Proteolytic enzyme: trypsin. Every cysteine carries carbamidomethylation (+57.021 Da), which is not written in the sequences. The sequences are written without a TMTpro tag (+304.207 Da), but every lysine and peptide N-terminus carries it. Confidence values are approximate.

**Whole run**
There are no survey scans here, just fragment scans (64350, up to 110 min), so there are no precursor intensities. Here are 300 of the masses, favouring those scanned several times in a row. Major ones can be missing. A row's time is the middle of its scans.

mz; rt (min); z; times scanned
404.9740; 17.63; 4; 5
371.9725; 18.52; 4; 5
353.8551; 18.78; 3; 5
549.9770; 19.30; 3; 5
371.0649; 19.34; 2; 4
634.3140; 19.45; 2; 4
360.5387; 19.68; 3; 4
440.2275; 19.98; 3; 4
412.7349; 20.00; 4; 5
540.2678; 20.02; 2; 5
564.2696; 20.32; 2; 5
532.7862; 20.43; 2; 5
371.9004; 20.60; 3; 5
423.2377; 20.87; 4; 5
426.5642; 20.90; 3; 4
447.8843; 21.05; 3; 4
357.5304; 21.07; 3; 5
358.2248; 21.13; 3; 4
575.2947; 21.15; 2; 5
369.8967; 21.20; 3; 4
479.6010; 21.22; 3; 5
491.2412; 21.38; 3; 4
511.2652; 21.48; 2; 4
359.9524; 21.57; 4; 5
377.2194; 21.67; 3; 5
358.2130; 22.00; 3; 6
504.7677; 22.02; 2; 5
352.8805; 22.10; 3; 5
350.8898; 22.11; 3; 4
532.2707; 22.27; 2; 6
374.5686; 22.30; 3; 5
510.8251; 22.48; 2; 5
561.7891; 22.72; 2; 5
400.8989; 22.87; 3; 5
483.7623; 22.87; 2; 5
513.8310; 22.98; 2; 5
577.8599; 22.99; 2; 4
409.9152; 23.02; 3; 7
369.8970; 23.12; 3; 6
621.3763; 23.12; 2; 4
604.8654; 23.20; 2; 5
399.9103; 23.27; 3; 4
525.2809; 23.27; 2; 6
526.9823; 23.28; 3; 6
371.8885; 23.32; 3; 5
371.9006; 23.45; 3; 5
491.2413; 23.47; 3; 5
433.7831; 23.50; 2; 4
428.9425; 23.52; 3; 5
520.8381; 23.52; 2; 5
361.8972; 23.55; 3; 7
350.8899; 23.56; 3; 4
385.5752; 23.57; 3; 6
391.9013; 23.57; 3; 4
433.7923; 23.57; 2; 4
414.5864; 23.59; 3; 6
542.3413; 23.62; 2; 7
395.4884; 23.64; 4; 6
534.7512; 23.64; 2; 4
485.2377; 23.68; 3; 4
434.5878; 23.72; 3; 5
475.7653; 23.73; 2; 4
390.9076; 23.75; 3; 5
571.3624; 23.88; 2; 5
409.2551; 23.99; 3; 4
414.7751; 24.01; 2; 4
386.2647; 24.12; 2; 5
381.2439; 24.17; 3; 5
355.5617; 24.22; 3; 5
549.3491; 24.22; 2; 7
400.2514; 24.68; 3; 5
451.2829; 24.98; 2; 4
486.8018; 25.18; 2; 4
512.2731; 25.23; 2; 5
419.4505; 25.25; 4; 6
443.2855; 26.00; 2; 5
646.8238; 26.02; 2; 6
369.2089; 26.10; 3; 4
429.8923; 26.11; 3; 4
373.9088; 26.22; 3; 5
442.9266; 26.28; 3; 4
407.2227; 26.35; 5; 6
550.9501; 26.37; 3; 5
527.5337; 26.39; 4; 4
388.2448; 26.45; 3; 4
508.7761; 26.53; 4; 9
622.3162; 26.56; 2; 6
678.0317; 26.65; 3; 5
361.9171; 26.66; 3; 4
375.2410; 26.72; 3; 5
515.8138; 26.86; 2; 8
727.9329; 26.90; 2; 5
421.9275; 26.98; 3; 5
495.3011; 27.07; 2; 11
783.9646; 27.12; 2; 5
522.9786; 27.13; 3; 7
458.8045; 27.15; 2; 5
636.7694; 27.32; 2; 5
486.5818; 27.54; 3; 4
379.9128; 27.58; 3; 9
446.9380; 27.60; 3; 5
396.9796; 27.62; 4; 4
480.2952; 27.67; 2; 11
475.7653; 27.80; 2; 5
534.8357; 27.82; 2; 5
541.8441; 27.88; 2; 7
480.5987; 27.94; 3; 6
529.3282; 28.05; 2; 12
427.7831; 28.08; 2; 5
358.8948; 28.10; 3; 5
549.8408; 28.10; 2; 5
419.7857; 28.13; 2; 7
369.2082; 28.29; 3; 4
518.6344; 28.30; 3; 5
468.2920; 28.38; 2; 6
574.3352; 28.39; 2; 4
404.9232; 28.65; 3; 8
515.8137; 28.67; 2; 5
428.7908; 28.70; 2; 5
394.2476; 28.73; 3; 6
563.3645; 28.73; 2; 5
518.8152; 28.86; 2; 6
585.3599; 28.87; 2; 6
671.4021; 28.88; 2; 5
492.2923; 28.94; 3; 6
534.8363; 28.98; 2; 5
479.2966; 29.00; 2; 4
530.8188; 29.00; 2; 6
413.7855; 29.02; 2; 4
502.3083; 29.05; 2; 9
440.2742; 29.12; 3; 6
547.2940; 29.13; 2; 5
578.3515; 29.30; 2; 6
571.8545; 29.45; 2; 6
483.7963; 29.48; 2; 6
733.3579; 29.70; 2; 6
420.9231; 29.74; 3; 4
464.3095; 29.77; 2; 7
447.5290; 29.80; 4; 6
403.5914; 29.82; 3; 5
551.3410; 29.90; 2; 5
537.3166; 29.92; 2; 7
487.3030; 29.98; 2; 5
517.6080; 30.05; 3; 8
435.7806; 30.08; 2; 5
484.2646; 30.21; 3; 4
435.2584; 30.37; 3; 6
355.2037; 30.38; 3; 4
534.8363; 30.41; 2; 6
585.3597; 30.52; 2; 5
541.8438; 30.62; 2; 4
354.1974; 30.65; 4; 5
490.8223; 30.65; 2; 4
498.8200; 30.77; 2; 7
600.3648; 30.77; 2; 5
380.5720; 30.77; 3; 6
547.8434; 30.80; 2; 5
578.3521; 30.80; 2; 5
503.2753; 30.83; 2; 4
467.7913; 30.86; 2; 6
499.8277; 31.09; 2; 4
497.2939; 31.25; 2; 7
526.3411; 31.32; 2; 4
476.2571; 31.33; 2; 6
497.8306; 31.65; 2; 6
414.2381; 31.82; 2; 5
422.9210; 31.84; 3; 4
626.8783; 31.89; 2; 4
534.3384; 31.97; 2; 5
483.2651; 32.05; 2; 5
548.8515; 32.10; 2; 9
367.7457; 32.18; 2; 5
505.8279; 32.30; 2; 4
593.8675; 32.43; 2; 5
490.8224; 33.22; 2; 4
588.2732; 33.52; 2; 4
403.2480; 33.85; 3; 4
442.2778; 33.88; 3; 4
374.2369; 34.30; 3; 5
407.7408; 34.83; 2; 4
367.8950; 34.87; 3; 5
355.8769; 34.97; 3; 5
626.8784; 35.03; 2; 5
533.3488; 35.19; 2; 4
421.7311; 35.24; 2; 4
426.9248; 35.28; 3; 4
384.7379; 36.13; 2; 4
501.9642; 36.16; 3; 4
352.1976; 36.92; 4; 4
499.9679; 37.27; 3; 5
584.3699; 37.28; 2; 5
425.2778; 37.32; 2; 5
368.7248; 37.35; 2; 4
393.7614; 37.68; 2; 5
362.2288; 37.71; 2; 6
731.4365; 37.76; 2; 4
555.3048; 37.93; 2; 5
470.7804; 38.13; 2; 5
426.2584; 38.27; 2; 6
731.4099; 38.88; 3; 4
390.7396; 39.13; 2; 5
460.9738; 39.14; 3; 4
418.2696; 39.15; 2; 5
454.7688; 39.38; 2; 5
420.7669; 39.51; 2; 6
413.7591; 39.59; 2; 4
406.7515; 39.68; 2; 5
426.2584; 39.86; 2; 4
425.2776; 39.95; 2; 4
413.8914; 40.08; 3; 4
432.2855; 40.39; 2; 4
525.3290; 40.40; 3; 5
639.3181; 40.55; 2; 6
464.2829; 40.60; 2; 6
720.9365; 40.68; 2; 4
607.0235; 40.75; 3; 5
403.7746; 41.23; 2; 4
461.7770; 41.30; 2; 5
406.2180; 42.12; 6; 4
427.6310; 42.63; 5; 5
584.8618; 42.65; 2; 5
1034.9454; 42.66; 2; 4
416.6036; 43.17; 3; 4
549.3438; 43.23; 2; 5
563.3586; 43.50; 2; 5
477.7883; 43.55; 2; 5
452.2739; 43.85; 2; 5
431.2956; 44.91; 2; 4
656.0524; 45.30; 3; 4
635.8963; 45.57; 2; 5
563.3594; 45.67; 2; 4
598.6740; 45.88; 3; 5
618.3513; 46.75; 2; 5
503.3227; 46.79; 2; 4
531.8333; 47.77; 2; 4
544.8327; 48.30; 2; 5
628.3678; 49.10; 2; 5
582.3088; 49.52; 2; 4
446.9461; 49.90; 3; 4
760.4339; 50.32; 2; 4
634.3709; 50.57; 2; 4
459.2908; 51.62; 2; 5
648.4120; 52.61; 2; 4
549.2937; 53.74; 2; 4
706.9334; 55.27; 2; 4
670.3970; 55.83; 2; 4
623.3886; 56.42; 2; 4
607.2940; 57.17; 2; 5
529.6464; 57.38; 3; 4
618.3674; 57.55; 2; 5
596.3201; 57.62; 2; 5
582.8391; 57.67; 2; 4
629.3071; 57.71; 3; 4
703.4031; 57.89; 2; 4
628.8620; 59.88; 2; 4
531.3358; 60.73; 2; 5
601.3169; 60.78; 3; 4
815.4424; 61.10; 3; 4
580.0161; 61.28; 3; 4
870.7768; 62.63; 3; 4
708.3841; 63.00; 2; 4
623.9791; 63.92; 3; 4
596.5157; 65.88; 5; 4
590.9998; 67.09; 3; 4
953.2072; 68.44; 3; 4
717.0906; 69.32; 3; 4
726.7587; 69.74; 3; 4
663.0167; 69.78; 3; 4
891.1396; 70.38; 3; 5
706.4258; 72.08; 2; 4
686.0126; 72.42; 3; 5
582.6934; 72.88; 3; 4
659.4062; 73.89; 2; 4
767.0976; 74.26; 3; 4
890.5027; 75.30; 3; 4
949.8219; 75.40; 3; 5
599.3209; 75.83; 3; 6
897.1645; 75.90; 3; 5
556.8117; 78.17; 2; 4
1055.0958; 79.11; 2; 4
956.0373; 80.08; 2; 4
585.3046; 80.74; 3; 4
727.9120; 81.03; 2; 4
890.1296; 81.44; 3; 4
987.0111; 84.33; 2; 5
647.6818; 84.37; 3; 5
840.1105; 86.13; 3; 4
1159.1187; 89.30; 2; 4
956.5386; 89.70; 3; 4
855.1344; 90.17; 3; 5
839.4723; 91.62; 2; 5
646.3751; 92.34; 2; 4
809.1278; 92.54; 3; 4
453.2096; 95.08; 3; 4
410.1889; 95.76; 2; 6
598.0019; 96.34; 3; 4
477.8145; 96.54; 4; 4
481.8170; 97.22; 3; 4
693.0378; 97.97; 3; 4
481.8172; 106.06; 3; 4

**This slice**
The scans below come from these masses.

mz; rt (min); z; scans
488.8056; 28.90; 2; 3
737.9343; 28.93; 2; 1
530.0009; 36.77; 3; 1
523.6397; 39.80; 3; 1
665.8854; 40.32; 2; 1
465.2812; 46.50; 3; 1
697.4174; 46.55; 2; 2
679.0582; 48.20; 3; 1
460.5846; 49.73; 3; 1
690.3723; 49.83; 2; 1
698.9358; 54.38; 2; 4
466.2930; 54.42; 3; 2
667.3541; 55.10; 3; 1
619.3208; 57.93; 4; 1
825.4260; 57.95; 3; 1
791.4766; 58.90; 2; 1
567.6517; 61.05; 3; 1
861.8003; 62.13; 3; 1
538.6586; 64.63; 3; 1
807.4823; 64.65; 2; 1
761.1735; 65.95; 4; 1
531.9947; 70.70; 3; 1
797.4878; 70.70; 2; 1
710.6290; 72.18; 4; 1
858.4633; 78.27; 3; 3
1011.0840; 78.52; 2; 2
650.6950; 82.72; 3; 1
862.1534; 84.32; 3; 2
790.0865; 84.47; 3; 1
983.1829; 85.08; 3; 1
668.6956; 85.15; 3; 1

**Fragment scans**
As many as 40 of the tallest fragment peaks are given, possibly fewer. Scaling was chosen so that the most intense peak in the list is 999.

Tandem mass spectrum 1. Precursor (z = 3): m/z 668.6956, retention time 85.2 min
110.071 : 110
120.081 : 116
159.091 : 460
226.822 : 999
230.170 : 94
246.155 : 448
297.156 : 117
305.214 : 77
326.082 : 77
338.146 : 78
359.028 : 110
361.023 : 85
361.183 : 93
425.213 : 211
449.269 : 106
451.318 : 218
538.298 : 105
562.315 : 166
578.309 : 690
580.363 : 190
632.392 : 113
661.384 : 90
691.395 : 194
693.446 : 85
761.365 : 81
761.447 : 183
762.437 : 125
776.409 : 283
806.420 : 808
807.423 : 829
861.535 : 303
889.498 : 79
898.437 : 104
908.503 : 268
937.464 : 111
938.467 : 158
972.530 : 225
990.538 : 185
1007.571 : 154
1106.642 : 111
Peak assignments: 110.071 = H immonium, 120.081 = F immonium, 246.155 = y(2), 305.214 = whole tag, 361.183 = y(3), 632.392 = b(3), 898.437 = y(8), 908.503 = b(5), 1007.571 = b(6), 1106.642 = b(7)
Rank 1: VLDEFVVHTLGEN(deam)AR
Match confidence: 99%
Alternative assignments: none close

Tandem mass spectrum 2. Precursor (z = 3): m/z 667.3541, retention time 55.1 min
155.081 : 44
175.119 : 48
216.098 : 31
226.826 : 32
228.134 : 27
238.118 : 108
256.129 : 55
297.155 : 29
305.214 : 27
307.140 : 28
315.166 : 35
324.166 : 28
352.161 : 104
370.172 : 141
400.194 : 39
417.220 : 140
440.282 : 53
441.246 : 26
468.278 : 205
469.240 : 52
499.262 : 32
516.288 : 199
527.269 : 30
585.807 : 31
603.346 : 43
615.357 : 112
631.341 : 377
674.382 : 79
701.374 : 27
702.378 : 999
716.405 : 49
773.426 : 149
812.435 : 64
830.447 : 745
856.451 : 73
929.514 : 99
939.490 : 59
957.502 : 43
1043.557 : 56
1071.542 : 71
Peak assignments: 155.081 = internal PG, 175.119 = y(1), 216.098 = internal TN, 238.118 = internal PGT-H2O, 256.129 = internal PGT, 297.155 = internal TNV-H2O, 305.214 = whole tag, 315.166 = internal TNV, 370.172 = internal PGTN, 400.194 = y(4)-NH3, 417.220 = y(4), 440.282 = a(1), 468.278 = b(1), 469.240 = internal PGTNV, 499.262 = y(5)-NH3, 516.288 = y(5), 603.346 = a(2), 615.357 = y(6), 631.341 = b(2), 674.382 = a(3), 702.378 = b(3), 716.405 = y(7), 773.426 = y(8), 812.435 = y(9)-H2O, 830.447 = y(9), 856.451 = b(5), 929.514 = y(10), 939.490 = b(6)-H2O, 957.502 = b(6), 1043.557 = y(11), 1071.542 = b(7)
Rank 1: YYAPGTNVGGTVVGGQR
Match confidence: 99%
Alternative assignments: none close

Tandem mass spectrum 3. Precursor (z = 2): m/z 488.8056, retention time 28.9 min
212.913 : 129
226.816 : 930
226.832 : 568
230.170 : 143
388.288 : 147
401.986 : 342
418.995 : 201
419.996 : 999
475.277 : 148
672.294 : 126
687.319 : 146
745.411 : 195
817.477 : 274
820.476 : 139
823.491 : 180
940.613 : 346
Peak assignments: no assignments
Rank 1: unidentified

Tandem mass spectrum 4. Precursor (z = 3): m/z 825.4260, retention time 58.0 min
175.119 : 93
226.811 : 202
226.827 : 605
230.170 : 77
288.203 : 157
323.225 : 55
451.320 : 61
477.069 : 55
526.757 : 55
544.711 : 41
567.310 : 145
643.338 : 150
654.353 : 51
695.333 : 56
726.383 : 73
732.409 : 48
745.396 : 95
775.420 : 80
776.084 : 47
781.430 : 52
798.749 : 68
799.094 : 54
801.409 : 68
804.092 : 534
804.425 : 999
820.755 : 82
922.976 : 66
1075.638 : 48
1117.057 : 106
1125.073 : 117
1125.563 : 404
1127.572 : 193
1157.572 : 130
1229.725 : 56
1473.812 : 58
Peak assignments: 175.119 = y(1), 288.203 = y(2), 526.757 = b(6)++, 567.310 = b(2), 643.338 = y(5), 801.409 = b(4), 804.092 = prec-CH4SO+++, 804.425 = prec-CH4SO+++ isotope, 1075.638 = y(6)
Rank 1: FDFSHNEAM(ox)KPEEIR
Match confidence: 90%
Alternative assignments: none close

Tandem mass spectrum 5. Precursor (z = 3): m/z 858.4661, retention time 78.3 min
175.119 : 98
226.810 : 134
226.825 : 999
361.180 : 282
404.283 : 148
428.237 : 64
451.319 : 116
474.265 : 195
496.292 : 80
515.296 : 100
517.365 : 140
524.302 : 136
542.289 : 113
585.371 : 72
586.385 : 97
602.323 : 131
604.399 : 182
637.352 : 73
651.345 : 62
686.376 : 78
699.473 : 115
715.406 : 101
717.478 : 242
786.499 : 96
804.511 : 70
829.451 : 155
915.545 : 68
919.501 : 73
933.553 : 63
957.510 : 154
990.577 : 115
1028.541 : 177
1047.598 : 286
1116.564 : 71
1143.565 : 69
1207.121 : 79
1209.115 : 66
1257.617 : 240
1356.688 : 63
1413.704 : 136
Peak assignments: 175.119 = y(1), 361.180 = y(3), 404.283 = b(1), 474.265 = y(4), 517.365 = b(2), 586.385 = b(3)-H2O, 602.323 = y(5), 604.399 = b(3), 699.473 = b(4)-H2O, 715.406 = y(6), 717.478 = b(4), 786.499 = b(5)-H2O, 804.511 = b(5), 829.451 = y(7), 915.545 = b(6)-H2O, 933.553 = b(6), 957.510 = y(8), 990.577 = b(7), 1028.541 = y(9), 1047.598 = b(8), 1143.565 = y(10), 1257.617 = y(11), 1356.688 = y(12), 1413.704 = y(13)
Rank 1: VISISEGGLGVNDAQNLQIGER
Match confidence: 99%
Alternative assignments: none close

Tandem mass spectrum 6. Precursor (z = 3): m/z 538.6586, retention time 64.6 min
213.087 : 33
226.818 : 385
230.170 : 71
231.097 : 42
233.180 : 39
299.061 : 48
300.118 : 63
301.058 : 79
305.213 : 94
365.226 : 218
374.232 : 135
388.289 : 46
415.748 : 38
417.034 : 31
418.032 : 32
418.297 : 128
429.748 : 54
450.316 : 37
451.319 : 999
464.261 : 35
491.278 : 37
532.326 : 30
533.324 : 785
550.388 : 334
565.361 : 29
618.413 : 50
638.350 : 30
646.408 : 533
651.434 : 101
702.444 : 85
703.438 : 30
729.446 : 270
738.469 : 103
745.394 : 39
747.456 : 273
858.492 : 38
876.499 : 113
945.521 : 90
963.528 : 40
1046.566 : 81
Peak assignments: 213.087 = internal TE-H2O, 231.097 = internal TE, 305.213 = whole tag, 418.297 = b(1), 451.319 = y(1), 533.324 = b(2), 550.388 = y(2), 618.413 = a(3), 646.408 = b(3), 651.434 = y(3), 729.446 = b(4)-H2O, 738.469 = y(4), 747.456 = b(4), 858.492 = b(5)-H2O, 876.499 = b(5), 945.521 = b(6)-H2O, 963.528 = b(6), 1046.566 = b(7)-H2O
Rank 1: LDITESTVK
Match confidence: 99%
Alternative assignments: none close

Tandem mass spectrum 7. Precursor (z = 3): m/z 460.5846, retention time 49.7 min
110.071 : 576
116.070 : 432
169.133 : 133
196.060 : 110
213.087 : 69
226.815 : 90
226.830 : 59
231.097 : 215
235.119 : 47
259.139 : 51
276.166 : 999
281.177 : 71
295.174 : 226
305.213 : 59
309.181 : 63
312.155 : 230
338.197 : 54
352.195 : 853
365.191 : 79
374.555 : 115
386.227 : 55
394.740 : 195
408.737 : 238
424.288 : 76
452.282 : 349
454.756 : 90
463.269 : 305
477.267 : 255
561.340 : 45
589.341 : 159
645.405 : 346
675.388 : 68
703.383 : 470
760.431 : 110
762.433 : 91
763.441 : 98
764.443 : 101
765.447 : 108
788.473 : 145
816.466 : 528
Peak assignments: 110.071 = H immonium, 116.070 = y(1), 213.087 = y(2)-H2O, 231.097 = y(2), 235.119 = internal HP, 295.174 = b(2)++, 305.213 = whole tag, 312.155 = y(3)-H2O, 352.195 = b(3)++, 365.191 = internal HNI, 408.737 = b(4)++, 424.288 = a(1), 452.282 = b(1), 477.267 = b(5)++, 561.340 = a(2), 589.341 = b(2), 675.388 = a(3), 703.383 = b(3), 788.473 = a(4), 816.466 = b(4)
Rank 1: FHNIHPVDP
Match confidence: 99%
Alternative assignments: none close

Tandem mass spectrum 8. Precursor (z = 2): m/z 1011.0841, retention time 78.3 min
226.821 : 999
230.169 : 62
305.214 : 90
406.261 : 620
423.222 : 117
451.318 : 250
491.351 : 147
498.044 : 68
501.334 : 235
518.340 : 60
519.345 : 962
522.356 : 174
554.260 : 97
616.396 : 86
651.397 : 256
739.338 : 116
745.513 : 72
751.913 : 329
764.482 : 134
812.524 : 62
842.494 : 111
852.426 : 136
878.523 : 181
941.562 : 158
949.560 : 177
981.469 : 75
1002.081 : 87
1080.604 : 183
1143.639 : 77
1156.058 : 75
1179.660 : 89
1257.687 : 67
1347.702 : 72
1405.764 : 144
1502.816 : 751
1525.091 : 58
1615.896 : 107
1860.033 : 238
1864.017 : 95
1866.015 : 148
Peak assignments: 305.214 = whole tag, 406.261 = b(1), 423.222 = internal PPEV, 451.318 = y(1), 491.351 = a(2), 501.334 = b(2)-H2O, 519.345 = b(2), 522.356 = y(2), 554.260 = internal PPEVM, 616.396 = b(3), 651.397 = y(3), 751.913 = y(11)++, 764.482 = y(4), 842.494 = b(5), 878.523 = y(5), 941.562 = b(6), 949.560 = y(6), 1002.081 = prec-H2O++, 1080.604 = y(7), 1143.639 = b(8), 1179.660 = y(8), 1257.687 = b(9), 1405.764 = y(10), 1502.816 = y(11), 1615.896 = y(12)
Rank 1: TLPPEVMANIEAK
Match confidence: 99%
Alternative assignments: none close

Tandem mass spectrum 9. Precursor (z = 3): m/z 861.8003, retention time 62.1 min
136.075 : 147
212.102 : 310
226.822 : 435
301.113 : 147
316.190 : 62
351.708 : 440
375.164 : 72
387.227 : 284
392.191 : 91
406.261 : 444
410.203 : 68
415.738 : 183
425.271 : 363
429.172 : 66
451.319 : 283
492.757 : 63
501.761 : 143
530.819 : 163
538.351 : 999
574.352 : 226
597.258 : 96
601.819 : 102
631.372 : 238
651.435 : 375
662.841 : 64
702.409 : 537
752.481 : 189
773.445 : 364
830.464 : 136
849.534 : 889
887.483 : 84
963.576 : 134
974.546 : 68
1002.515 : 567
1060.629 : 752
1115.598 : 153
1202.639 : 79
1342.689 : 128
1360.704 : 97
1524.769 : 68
Peak assignments: 136.075 = Y immonium, 212.102 = internal PN, 301.113 = internal AGGD, 375.164 = internal YPN, 406.261 = b(1), 410.203 = internal PNPT, 425.271 = y(5)++, 451.319 = y(1), 530.819 = y(7)++, 538.351 = y(2), 574.352 = b(3), 631.372 = b(4), 651.435 = y(3), 702.409 = b(5), 752.481 = y(4), 773.445 = b(6), 830.464 = b(7), 849.534 = y(5), 887.483 = b(8), 963.576 = y(6), 1002.515 = b(9), 1060.629 = y(7), 1115.598 = b(10), 1202.639 = b(11), 1342.689 = b(13)-H2O, 1360.704 = b(13)
Rank 1: TPAGAAGGDLSGTYPNPTISK
Match confidence: 99%
Alternative assignments: none close

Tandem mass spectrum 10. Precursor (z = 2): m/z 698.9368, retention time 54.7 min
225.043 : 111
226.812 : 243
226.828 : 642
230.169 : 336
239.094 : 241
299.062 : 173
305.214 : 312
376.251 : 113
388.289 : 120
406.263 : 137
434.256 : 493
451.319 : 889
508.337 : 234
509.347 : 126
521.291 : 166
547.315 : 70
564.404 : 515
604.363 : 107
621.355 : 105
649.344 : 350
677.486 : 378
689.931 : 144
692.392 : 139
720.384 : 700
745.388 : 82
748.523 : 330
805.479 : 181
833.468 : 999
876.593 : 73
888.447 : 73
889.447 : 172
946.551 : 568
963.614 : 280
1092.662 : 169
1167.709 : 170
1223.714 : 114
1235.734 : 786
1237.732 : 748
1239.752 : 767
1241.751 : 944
Peak assignments: 305.214 = whole tag, 406.263 = a(1), 434.256 = b(1), 451.319 = y(1), 521.291 = b(2), 564.404 = y(2), 621.355 = a(3), 649.344 = b(3), 677.486 = y(3), 689.931 = prec-H2O++, 692.392 = a(4), 720.384 = b(4), 748.523 = y(4), 833.468 = b(5), 946.551 = b(6), 963.614 = y(6)
Rank 1: ESQALLK
Match confidence: 99%
Alternative assignments: none close

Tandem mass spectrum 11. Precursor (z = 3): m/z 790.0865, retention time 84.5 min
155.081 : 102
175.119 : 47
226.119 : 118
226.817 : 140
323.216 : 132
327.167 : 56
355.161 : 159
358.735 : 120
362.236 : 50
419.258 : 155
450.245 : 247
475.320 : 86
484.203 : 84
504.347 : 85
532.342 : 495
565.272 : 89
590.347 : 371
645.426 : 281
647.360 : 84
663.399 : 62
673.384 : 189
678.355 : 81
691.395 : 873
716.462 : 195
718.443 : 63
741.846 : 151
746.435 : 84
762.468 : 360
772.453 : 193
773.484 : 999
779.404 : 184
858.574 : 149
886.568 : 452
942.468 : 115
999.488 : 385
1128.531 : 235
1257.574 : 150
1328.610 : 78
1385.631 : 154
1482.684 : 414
Peak assignments: 155.081 = internal PG, 175.119 = y(1), 226.119 = internal PGA, 355.161 = internal PGAE, 419.258 = b(1), 450.245 = y(3), 484.203 = internal PGAEE, 504.347 = a(2), 532.342 = b(2), 565.272 = y(4), 645.426 = b(3), 678.355 = y(5), 716.462 = b(4), 741.846 = y(13)++, 773.484 = b(5), 779.404 = y(6), 858.574 = a(6), 886.568 = b(6), 942.468 = y(7), 999.488 = y(8), 1128.531 = y(9), 1257.574 = y(10), 1328.610 = y(11), 1385.631 = y(12), 1482.684 = y(13)
Rank 1: NIIAGLPGAEEGYTLDQFR
Match confidence: 99%
Alternative assignments: none close

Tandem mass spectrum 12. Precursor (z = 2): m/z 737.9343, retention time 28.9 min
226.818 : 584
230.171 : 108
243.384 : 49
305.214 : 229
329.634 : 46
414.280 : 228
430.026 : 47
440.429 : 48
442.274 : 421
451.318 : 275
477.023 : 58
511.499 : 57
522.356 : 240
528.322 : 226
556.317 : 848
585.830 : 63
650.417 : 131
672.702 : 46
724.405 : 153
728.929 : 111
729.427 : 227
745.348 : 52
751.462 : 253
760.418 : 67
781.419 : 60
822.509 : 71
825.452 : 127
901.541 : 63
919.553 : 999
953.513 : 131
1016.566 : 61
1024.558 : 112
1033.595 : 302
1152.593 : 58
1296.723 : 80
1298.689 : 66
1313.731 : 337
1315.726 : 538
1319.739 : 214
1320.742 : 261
Peak assignments: 305.214 = whole tag, 414.280 = a(1), 442.274 = b(1), 451.318 = y(1), 522.356 = y(2), 528.322 = a(2), 556.317 = b(2), 650.417 = y(3), 724.405 = b(4), 728.929 = prec-H2O++, 729.427 = prec-NH3++, 751.462 = y(4), 822.509 = y(5), 825.452 = b(5), 901.541 = y(6)-H2O, 919.553 = y(6), 953.513 = b(6), 1016.566 = y(7)-NH3, 1024.558 = b(7), 1033.595 = y(7)
Rank 1: HNPATQAK
Match confidence: 99%
Alternative assignments: none close

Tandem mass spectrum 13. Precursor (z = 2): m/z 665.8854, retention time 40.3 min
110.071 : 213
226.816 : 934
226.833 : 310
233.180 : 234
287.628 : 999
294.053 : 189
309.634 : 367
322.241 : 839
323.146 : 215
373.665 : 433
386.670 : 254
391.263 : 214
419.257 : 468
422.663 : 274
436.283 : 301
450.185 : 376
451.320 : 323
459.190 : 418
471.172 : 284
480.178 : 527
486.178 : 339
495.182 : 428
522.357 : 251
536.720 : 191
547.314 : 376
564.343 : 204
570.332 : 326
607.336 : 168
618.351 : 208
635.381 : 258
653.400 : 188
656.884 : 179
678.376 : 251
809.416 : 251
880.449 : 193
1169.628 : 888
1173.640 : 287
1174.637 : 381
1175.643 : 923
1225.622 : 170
Peak assignments: 451.320 = y(1), 522.357 = y(2), 607.336 = b(4), 653.400 = y(3), 656.884 = prec-H2O++, 678.376 = b(5), 809.416 = b(6), 880.449 = b(7)
Rank 1: GASSAMAK
Match confidence: 90%
Alternative assignments: none close

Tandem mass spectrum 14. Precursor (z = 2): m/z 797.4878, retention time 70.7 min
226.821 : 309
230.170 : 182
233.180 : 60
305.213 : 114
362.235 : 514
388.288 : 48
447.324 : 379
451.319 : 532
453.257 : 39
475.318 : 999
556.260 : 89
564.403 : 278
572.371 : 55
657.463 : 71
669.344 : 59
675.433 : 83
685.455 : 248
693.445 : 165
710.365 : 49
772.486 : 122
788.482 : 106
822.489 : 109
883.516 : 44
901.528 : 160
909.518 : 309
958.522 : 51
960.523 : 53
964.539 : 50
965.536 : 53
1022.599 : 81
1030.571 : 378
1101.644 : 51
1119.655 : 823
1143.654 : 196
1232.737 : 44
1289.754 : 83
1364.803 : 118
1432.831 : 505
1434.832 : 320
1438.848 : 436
Peak assignments: 305.213 = whole tag, 362.235 = b(1), 447.324 = a(2), 451.319 = y(1), 475.318 = b(2), 556.260 = internal PLSEE, 564.403 = y(2), 572.371 = b(3), 657.463 = a(4), 669.344 = internal PLSEEI, 675.433 = y(3)-H2O, 685.455 = b(4), 693.445 = y(3), 772.486 = b(5), 788.482 = prec-H2O++, 822.489 = y(4), 883.516 = b(6)-H2O, 901.528 = b(6), 909.518 = y(5), 1022.599 = y(6), 1030.571 = b(7), 1101.644 = y(7)-H2O, 1119.655 = y(7), 1143.654 = b(8), 1232.737 = y(8)
Rank 1: GLPLSEEIK
Match confidence: 99%
Alternative assignments: none close

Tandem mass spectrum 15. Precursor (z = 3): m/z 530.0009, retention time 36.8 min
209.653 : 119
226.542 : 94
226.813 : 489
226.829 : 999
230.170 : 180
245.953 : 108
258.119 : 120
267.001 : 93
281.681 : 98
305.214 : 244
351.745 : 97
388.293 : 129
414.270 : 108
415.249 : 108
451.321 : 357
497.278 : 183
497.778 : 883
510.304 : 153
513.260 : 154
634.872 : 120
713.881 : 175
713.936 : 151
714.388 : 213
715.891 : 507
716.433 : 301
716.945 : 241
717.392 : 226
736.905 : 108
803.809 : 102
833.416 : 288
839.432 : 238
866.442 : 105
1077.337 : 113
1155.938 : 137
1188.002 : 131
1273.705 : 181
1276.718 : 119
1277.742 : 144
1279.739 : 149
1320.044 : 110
Peak assignments: no assignments
Rank 1: unassigned

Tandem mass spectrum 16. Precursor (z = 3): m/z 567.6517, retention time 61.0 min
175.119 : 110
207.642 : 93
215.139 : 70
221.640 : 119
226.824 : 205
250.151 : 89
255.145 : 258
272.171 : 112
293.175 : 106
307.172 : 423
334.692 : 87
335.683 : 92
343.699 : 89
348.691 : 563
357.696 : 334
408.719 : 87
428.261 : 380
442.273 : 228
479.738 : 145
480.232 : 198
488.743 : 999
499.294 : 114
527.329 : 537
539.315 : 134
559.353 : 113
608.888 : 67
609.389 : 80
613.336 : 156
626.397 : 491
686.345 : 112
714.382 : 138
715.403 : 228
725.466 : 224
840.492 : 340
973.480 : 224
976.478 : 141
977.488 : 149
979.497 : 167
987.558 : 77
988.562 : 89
Peak assignments: 175.119 = y(1), 221.640 = b(1)++, 250.151 = b(2)++, 255.145 = y(2)-NH3, 272.171 = y(2), 307.172 = b(3)++, 348.691 = b(4)-H2O++, 357.696 = b(4)++, 428.261 = y(4), 442.273 = b(1), 479.738 = b(6)-H2O++, 480.232 = b(6)-NH3++, 488.743 = b(6)++, 499.294 = b(2), 527.329 = y(5), 613.336 = b(3), 626.397 = y(6), 714.382 = b(4), 725.466 = y(7), 840.492 = y(8), 976.478 = b(6), 977.488 = b(6) isotope, 987.558 = y(9), 988.562 = y(9) isotope
Rank 1: HGNTFDVVVGVPR
Match confidence: 99%
Alternative assignments: none close

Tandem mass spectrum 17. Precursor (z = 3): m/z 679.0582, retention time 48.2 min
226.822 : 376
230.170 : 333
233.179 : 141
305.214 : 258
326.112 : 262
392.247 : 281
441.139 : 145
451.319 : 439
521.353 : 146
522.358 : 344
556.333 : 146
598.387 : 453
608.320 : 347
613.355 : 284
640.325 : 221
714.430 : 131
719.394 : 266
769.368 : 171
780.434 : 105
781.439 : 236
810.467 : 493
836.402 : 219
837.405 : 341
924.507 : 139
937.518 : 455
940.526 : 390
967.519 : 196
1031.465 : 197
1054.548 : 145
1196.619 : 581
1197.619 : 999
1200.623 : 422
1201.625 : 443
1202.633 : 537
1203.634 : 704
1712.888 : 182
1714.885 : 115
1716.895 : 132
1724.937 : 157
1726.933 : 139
Peak assignments: 305.214 = whole tag, 392.247 = b(1), 451.319 = y(1), 556.333 = b(5)++, 598.387 = y(2), 608.320 = b(3), 613.355 = b(6)++, 714.430 = y(7)++, 719.394 = b(8)++, 810.467 = y(4), 924.507 = y(5)
Rank 1: STDAKNPDFK
Match confidence: 99%
Alternative assignments: none close

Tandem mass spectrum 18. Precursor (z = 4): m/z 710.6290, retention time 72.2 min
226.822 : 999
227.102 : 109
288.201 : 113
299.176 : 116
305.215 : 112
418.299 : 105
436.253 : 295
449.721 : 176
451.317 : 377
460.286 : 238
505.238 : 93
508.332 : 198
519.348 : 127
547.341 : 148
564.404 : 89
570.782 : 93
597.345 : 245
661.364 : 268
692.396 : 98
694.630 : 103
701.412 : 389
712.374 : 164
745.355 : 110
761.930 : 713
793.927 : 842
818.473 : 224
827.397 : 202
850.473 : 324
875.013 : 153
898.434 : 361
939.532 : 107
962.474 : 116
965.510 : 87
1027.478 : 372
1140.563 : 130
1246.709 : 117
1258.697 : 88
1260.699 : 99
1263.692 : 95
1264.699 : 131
Peak assignments: 299.176 = y(5)++, 305.215 = whole tag, 418.299 = b(1), 449.721 = y(8)++, 460.286 = y(4), 505.238 = y(9)-H2O++, 508.332 = b(6)++, 519.348 = b(2), 570.782 = y(10)++, 597.345 = y(5), 694.630 = prec-CH4SO++++, 712.374 = y(6), 793.927 = b(11)++, 827.397 = y(7), 850.473 = b(12)++, 898.434 = y(8), 1027.478 = y(9), 1140.563 = y(10)
Rank 1: LTIQVRPPM(ox)DDLLEADDHTIAR
Match confidence: 99%
Alternative assignments: none close

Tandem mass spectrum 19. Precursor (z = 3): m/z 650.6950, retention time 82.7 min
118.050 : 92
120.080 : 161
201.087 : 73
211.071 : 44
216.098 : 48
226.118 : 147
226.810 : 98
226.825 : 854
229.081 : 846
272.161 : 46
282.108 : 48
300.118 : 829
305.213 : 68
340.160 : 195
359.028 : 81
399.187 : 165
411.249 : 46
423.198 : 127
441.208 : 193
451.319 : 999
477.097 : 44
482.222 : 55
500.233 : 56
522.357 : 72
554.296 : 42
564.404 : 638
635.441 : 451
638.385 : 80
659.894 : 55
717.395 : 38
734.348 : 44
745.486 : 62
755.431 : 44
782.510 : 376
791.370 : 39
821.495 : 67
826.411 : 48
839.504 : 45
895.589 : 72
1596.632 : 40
Peak assignments: no assignments
Rank 1: unknown

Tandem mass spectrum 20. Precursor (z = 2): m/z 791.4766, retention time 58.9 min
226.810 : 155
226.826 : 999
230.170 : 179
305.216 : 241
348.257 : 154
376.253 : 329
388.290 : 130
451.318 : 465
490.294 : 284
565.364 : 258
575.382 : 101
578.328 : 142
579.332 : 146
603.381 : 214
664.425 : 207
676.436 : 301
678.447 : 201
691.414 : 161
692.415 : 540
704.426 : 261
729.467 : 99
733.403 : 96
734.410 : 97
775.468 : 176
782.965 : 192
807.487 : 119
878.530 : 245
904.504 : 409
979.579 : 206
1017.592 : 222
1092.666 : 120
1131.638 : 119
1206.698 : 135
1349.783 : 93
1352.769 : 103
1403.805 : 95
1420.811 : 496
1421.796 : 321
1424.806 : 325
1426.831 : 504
Peak assignments: 305.216 = whole tag, 348.257 = a(1), 376.253 = b(1), 451.318 = y(1), 490.294 = b(2), 565.364 = y(2), 575.382 = a(3), 603.381 = b(3), 676.436 = a(4), 678.447 = y(3), 704.426 = b(4), 775.468 = b(5), 782.965 = prec-NH3++, 807.487 = y(4), 878.530 = y(5), 904.504 = b(6), 979.579 = y(6), 1017.592 = b(7), 1092.666 = y(7), 1131.638 = b(8), 1206.698 = y(8)
Rank 1: ANLTAQ(deam)INK
Match confidence: 99%
Alternative assignments: none close

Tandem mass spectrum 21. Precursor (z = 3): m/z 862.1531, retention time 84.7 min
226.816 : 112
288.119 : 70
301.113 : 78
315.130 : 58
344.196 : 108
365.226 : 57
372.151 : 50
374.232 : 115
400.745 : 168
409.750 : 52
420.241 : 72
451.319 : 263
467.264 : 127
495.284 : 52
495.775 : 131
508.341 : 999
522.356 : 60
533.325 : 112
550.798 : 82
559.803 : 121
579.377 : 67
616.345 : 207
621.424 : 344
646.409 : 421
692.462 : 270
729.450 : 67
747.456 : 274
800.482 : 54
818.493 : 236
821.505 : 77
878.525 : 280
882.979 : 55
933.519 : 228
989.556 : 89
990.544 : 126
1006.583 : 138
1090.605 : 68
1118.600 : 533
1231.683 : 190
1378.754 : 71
Peak assignments: 288.119 = internal TAN(deam), 301.113 = internal N(deam)GQ, 315.130 = internal QGE, 372.151 = internal AN(deam)GQ, 420.241 = b(1), 451.319 = y(1), 495.284 = y(7)-NH3++, 508.341 = y(2), 533.325 = b(2), 621.424 = y(3), 646.409 = b(3), 692.462 = y(4), 729.450 = b(4)-H2O, 747.456 = b(4), 800.482 = b(5)-H2O, 818.493 = b(5), 821.505 = y(5), 878.525 = y(6), 933.519 = b(6), 989.556 = y(7)-NH3, 990.544 = b(7), 1006.583 = y(7), 1090.605 = a(8), 1118.600 = b(8), 1231.683 = b(9), 1378.754 = b(10)
Rank 1: DLLTAN(deam)GQIFTVQGEAIGK
Match confidence: 99%
Alternative assignments: none close

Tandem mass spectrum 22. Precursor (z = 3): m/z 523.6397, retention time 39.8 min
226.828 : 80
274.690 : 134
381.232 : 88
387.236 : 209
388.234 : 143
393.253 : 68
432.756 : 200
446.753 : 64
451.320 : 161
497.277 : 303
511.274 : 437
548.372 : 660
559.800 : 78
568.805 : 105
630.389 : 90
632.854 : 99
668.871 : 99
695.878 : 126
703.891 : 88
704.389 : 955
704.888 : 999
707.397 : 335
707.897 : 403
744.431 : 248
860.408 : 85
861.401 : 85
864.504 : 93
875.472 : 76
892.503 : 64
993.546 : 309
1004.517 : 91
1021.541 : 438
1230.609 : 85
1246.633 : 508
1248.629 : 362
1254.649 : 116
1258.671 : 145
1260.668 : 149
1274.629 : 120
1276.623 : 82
Peak assignments: 274.690 = y(2)++, 381.232 = b(4)++, 446.753 = b(5)++, 451.320 = y(1), 511.274 = b(6)++, 548.372 = y(2), 559.800 = b(7)++, 630.389 = b(3)-NH3, 744.431 = b(4)-NH3, 864.504 = a(5), 875.472 = b(5)-NH3, 892.503 = b(5), 993.546 = a(6), 1004.517 = b(6)-NH3, 1021.541 = b(6)
Rank 1: RSVNMEPK
Match confidence: 99%
Alternative assignments: none close

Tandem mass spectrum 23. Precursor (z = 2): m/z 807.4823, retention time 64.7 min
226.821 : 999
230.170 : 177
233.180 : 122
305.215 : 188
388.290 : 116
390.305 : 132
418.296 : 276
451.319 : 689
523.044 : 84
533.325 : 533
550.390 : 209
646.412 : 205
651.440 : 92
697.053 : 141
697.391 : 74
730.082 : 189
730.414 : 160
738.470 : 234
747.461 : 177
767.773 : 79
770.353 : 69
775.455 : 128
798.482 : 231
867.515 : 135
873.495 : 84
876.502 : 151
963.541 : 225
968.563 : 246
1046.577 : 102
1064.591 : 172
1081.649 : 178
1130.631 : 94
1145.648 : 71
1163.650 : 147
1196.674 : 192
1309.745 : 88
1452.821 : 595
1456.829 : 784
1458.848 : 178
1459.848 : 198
Same neutral mass as scan 6, at another charge and at about the same time. The peaks in common include that scan's b(3), b(4), b(5), b(6), y(1), y(2), y(3) and y(4).
Peak assignments: 305.215 = whole tag, 390.305 = a(1), 418.296 = b(1), 451.319 = y(1), 533.325 = b(2), 550.390 = y(2), 646.412 = b(3), 651.440 = y(3), 738.470 = y(4), 747.461 = b(4), 798.482 = prec-H2O++, 867.515 = y(5), 876.502 = b(5), 963.541 = b(6), 968.563 = y(6), 1046.577 = b(7)-H2O, 1064.591 = b(7), 1081.649 = y(7), 1145.648 = b(8)-H2O, 1163.650 = b(8), 1196.674 = y(8)
Rank 1: LDITESTVK
Match confidence: 99%
Alternative assignments: none close

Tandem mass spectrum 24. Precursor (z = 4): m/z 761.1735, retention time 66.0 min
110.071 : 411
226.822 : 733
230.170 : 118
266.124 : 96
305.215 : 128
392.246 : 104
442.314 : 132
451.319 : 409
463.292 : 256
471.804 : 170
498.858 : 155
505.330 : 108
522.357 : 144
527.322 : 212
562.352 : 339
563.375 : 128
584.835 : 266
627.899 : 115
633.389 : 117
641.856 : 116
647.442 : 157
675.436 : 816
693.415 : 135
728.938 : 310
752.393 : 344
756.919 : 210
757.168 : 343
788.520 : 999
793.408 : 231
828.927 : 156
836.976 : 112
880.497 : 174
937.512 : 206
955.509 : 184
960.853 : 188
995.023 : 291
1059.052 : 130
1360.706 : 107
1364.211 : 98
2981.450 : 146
Peak assignments: 110.071 = H immonium, 266.124 = internal HQ, 305.215 = whole tag, 392.246 = b(1), 442.314 = y(2)++, 451.319 = y(1), 463.292 = b(6)++, 498.858 = y(3)++, 505.330 = b(2), 527.322 = b(7)++, 562.352 = b(3), 563.375 = y(4)++, 584.835 = b(8)++, 627.899 = y(5)++, 641.856 = b(9)++, 647.442 = a(4), 675.436 = b(4), 693.415 = y(6)++, 728.938 = y(7)++, 756.919 = prec-NH3++++, 757.168 = prec-NH3++++ isotope, 788.520 = b(5), 793.408 = b(12)++, 828.927 = b(13)++, 836.976 = y(9)++, 880.497 = y(10)++, 937.512 = y(11)++, 995.023 = y(12)++, 1059.052 = y(13)++
Rank 1: SIGLIHQDNSTDAMEEIKK
Match confidence: 99%
Alternative assignments: none close

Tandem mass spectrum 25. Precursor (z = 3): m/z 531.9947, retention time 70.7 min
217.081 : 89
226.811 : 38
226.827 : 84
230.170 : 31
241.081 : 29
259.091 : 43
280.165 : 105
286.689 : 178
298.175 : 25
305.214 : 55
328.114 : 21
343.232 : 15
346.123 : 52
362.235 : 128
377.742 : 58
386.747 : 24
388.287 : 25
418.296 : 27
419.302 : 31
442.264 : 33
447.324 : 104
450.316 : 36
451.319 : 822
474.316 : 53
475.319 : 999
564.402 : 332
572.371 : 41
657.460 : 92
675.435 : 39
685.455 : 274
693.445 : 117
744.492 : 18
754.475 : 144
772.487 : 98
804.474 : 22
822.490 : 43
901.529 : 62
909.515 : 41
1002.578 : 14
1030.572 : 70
The same neutral mass as scan 14, in a different charge state and at about the same time. The peaks in common include that scan's b(5), b(6), b(7), y(1), y(2), y(3), y(4) and y(5).
Peak assignments: 217.081 = internal SE, 241.081 = internal EE-H2O, 259.091 = internal EE, 280.165 = internal PLS-H2O, 298.175 = internal PLS, 305.214 = whole tag, 328.114 = internal SEE-H2O, 346.123 = internal SEE, 362.235 = b(1), 447.324 = a(2), 451.319 = y(1), 475.319 = b(2), 564.402 = y(2), 572.371 = b(3), 657.460 = a(4), 675.435 = y(3)-H2O, 685.455 = b(4), 693.445 = y(3), 744.492 = a(5), 754.475 = b(5)-H2O, 772.487 = b(5), 804.474 = y(4)-H2O, 822.490 = y(4), 901.529 = b(6), 909.515 = y(5), 1002.578 = a(7), 1030.572 = b(7)
Rank 1: GLPLSEEIK
Match confidence: 99%
Alternative assignments: none close

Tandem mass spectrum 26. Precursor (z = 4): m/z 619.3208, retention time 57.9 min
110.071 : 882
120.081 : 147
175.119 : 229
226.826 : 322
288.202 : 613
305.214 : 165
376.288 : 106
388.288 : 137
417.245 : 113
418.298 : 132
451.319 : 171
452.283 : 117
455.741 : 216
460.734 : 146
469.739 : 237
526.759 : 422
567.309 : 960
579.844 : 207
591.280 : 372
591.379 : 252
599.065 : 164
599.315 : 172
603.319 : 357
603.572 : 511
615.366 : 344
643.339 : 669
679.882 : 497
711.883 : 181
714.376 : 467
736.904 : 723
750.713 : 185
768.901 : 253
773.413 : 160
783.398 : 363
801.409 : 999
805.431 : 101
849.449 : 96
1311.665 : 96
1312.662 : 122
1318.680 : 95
Same neutral mass as scan 4, at another charge and at about the same time. The peaks in common include that scan's b(2), b(4), b(6)++, y(1), y(2) and y(5).
Peak assignments: 110.071 = H immonium, 120.081 = F immonium, 175.119 = y(1), 288.202 = y(2), 305.214 = whole tag, 417.245 = y(3), 452.283 = b(1), 460.734 = b(5)-H2O++, 469.739 = b(5)++, 526.759 = b(6)++, 567.309 = b(2), 591.280 = b(7)++, 603.319 = prec-CH4SO++++, 603.572 = prec-CH4SO++++ isotope, 643.339 = y(5), 679.882 = y(9)-CH4SO++, 711.883 = y(9)++, 714.376 = b(3), 736.904 = y(10)-CH4SO++, 768.901 = y(10)++, 773.413 = a(4), 783.398 = b(4)-H2O, 801.409 = b(4)
Rank 1: FDFSHNEAM(ox)KPEEIR
Match confidence: 99%
Alternative assignments: none close

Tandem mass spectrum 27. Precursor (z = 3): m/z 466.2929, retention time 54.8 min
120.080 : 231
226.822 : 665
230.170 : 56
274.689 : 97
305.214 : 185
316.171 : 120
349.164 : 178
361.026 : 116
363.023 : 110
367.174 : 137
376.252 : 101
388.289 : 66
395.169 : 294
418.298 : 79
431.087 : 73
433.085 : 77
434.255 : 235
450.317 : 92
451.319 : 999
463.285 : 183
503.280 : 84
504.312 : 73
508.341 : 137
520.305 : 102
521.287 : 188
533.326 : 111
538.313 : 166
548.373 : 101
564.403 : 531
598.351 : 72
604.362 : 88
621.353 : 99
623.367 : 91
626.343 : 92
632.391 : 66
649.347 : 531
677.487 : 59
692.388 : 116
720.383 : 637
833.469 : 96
The same neutral mass as scan 10, at another charge and at about the same time. Recurring here: scan 10's b(1), b(2), b(3), b(4), b(5), y(1), y(2) and y(3).
Peak assignments: 305.214 = whole tag, 434.255 = b(1), 451.319 = y(1), 503.280 = b(2)-H2O, 521.287 = b(2), 564.403 = y(2), 621.353 = a(3), 649.347 = b(3), 677.487 = y(3), 692.388 = a(4), 720.383 = b(4), 833.469 = b(5)
Rank 1: ESQALLK
Match confidence: 99%
Alternative assignments: none close

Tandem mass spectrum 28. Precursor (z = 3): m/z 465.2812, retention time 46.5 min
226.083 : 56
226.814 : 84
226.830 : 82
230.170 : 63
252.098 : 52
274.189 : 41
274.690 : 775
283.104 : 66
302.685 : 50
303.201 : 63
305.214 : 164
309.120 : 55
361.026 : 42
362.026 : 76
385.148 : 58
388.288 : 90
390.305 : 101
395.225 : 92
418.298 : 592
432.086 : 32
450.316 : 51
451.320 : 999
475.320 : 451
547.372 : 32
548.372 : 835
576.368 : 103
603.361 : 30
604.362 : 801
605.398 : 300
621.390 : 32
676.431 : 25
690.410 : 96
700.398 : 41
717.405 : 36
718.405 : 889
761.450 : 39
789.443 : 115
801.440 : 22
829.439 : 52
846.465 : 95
Peak assignments: 274.690 = y(2)++, 303.201 = y(3)++, 305.214 = whole tag, 390.305 = a(1), 418.298 = b(1), 451.320 = y(1), 475.320 = b(2), 548.372 = y(2), 576.368 = a(3), 604.362 = b(3), 605.398 = y(3), 676.431 = y(4), 690.410 = a(4), 700.398 = b(4)-H2O, 718.405 = b(4), 761.450 = a(5), 789.443 = b(5), 829.439 = b(6)-NH3, 846.465 = b(6)
Rank 1: LGENAGPK
Match confidence: 99%
Alternative assignments: none close

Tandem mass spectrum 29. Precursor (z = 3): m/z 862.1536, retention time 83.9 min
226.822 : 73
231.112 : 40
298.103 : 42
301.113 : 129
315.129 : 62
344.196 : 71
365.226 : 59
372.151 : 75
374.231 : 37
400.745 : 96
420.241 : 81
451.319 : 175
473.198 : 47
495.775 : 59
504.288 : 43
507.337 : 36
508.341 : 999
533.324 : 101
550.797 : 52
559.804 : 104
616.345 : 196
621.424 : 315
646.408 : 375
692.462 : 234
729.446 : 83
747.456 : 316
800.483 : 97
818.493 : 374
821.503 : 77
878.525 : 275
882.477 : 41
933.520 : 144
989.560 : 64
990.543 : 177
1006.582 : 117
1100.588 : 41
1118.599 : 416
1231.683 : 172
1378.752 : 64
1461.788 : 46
Same precursor as scan 21. Recurring here: scan 21's b(10), y(1), y(2), y(3), y(4), y(5), y(6) and y(7).
Peak assignments: 301.113 = internal N(deam)GQ, 315.129 = internal QGE, 372.151 = internal AN(deam)GQ, 420.241 = b(1), 451.319 = y(1), 508.341 = y(2), 533.324 = b(2), 621.424 = y(3), 646.408 = b(3), 692.462 = y(4), 729.446 = b(4)-H2O, 747.456 = b(4), 800.483 = b(5)-H2O, 818.493 = b(5), 821.503 = y(5), 878.525 = y(6), 933.520 = b(6), 989.560 = y(7)-NH3, 990.543 = b(7), 1006.582 = y(7), 1100.588 = b(8)-H2O, 1118.599 = b(8), 1231.683 = b(9), 1378.752 = b(10), 1461.788 = b(11)-H2O
Rank 1: DLLTAN(deam)GQIFTVQGEAIGK
Match confidence: 99%
Alternative assignments: none close

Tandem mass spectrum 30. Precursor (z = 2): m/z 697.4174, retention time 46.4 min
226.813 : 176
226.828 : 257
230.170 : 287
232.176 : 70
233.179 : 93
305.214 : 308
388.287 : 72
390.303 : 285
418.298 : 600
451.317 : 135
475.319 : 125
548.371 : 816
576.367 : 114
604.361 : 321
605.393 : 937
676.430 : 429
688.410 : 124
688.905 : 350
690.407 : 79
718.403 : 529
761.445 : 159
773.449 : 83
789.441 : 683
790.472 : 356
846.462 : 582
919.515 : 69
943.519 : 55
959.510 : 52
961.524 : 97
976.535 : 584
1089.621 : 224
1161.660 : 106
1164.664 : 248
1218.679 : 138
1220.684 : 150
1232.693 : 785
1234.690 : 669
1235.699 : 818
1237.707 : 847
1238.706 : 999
Same neutral mass as scan 28, in a different charge state and at about the same time. The peaks in common include scan 28's b(3), b(4), b(5), b(6), y(1), y(2), y(3) and y(4).
Peak assignments: 305.214 = whole tag, 390.303 = a(1), 418.298 = b(1), 451.317 = y(1), 475.319 = b(2), 548.371 = y(2), 576.367 = a(3), 604.361 = b(3), 605.393 = y(3), 676.430 = y(4), 688.410 = prec-H2O++, 688.905 = prec-NH3++, 690.407 = a(4), 718.403 = b(4), 761.445 = a(5), 773.449 = y(5)-NH3, 789.441 = b(5), 790.472 = y(5), 846.462 = b(6), 919.515 = y(6), 943.519 = b(7), 959.510 = y(7)-NH3, 976.535 = y(7)
Rank 1: LGENAGPK
Match confidence: 99%
Alternative assignments: none close

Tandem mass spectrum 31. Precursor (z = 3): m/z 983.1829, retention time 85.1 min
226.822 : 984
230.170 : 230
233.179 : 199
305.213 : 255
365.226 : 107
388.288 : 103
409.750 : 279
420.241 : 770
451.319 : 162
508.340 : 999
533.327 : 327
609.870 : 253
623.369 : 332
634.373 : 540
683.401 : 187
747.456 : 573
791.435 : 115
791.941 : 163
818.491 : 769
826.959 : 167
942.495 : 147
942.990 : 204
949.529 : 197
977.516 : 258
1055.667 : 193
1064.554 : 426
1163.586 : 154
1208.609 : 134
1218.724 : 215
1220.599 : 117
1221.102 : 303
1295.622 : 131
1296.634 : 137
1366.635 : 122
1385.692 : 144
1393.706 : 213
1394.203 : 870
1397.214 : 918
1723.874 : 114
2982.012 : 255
Peak assignments: 305.213 = whole tag, 420.241 = b(1), 451.319 = y(1), 508.340 = y(2), 533.327 = b(2), 609.870 = y(5)++, 623.369 = y(3), 634.373 = b(3), 683.401 = y(6)++, 747.456 = b(4), 791.435 = y(8)++, 791.941 = y(8)++ isotope, 818.491 = b(5), 826.959 = y(9)++, 942.495 = y(11)++, 942.990 = y(11)++ isotope, 949.529 = b(6), 977.516 = prec-NH3+++, 1055.667 = y(4), 1064.554 = b(7), 1218.724 = y(5), 1220.599 = b(16)++, 1221.102 = b(16)++ isotope, 1295.622 = b(9), 1296.634 = b(9) isotope
Rank 1: DITLAMDCAASEFYKDGK
Match confidence: 99%
Alternative assignments: none close

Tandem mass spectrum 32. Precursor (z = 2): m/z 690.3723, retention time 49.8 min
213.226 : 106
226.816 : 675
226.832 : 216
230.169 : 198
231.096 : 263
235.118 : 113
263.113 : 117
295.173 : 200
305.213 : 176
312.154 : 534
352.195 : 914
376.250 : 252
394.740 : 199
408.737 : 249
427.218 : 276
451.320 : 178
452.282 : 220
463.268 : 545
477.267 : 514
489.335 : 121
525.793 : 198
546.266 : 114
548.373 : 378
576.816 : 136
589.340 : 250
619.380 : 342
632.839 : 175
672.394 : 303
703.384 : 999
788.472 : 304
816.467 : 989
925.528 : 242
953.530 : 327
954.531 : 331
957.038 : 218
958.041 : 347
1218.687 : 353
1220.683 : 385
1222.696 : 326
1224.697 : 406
The same neutral mass as scan 7, in a different charge state and at about the same time. The peaks in common include scan 7's b(1), b(2), b(3), b(4), b(4)++, b(5)++ and y(2).
Peak assignments: 231.096 = y(2), 305.213 = whole tag, 312.154 = y(3)-H2O, 408.737 = b(4)++, 427.218 = y(4), 452.282 = b(1), 477.267 = b(5)++, 525.793 = b(6)++, 546.266 = y(5)-H2O, 589.340 = b(2), 632.839 = b(8)++, 703.384 = b(3), 788.472 = a(4), 816.467 = b(4), 925.528 = a(5), 953.530 = b(5), 954.531 = b(5) isotope
Rank 1: FHNIHPVDP
Match confidence: 99%
Alternative assignments: none close

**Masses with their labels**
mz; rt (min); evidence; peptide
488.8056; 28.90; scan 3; not assigned
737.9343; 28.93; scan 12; HNPATQAK
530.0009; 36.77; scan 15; not assigned
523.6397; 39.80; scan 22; RSVNMEPK
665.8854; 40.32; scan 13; GASSAMAK
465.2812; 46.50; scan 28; LGENAGPK
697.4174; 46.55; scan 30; LGENAGPK
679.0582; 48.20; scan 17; STDAKNPDFK
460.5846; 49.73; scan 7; FHNIHPVDP
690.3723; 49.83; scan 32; FHNIHPVDP
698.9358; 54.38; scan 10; ESQALLK
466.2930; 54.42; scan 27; ESQALLK
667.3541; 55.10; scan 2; YYAPGTNVGGTVVGGQR
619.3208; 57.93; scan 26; FDFSHNEAM(ox)KPEEIR
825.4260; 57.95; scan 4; FDFSHNEAM(ox)KPEEIR
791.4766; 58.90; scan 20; ANLTAQ(deam)INK
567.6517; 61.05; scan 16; HGNTFDVVVGVPR
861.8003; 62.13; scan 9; TPAGAAGGDLSGTYPNPTISK
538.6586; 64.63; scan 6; LDITESTVK
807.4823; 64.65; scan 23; LDITESTVK
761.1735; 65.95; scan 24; SIGLIHQDNSTDAMEEIKK
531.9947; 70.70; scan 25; GLPLSEEIK
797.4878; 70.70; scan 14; GLPLSEEIK
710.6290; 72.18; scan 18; LTIQVRPPM(ox)DDLLEADDHTIAR
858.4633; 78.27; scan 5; VISISEGGLGVNDAQNLQIGER
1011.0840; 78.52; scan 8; TLPPEVMANIEAK
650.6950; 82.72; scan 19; not assigned
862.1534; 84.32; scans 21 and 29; DLLTAN(deam)GQIFTVQGEAIGK
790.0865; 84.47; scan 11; NIIAGLPGAEEGYTLDQFR
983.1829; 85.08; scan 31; DITLAMDCAASEFYKDGK
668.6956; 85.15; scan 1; VLDEFVVHTLGEN(deam)AR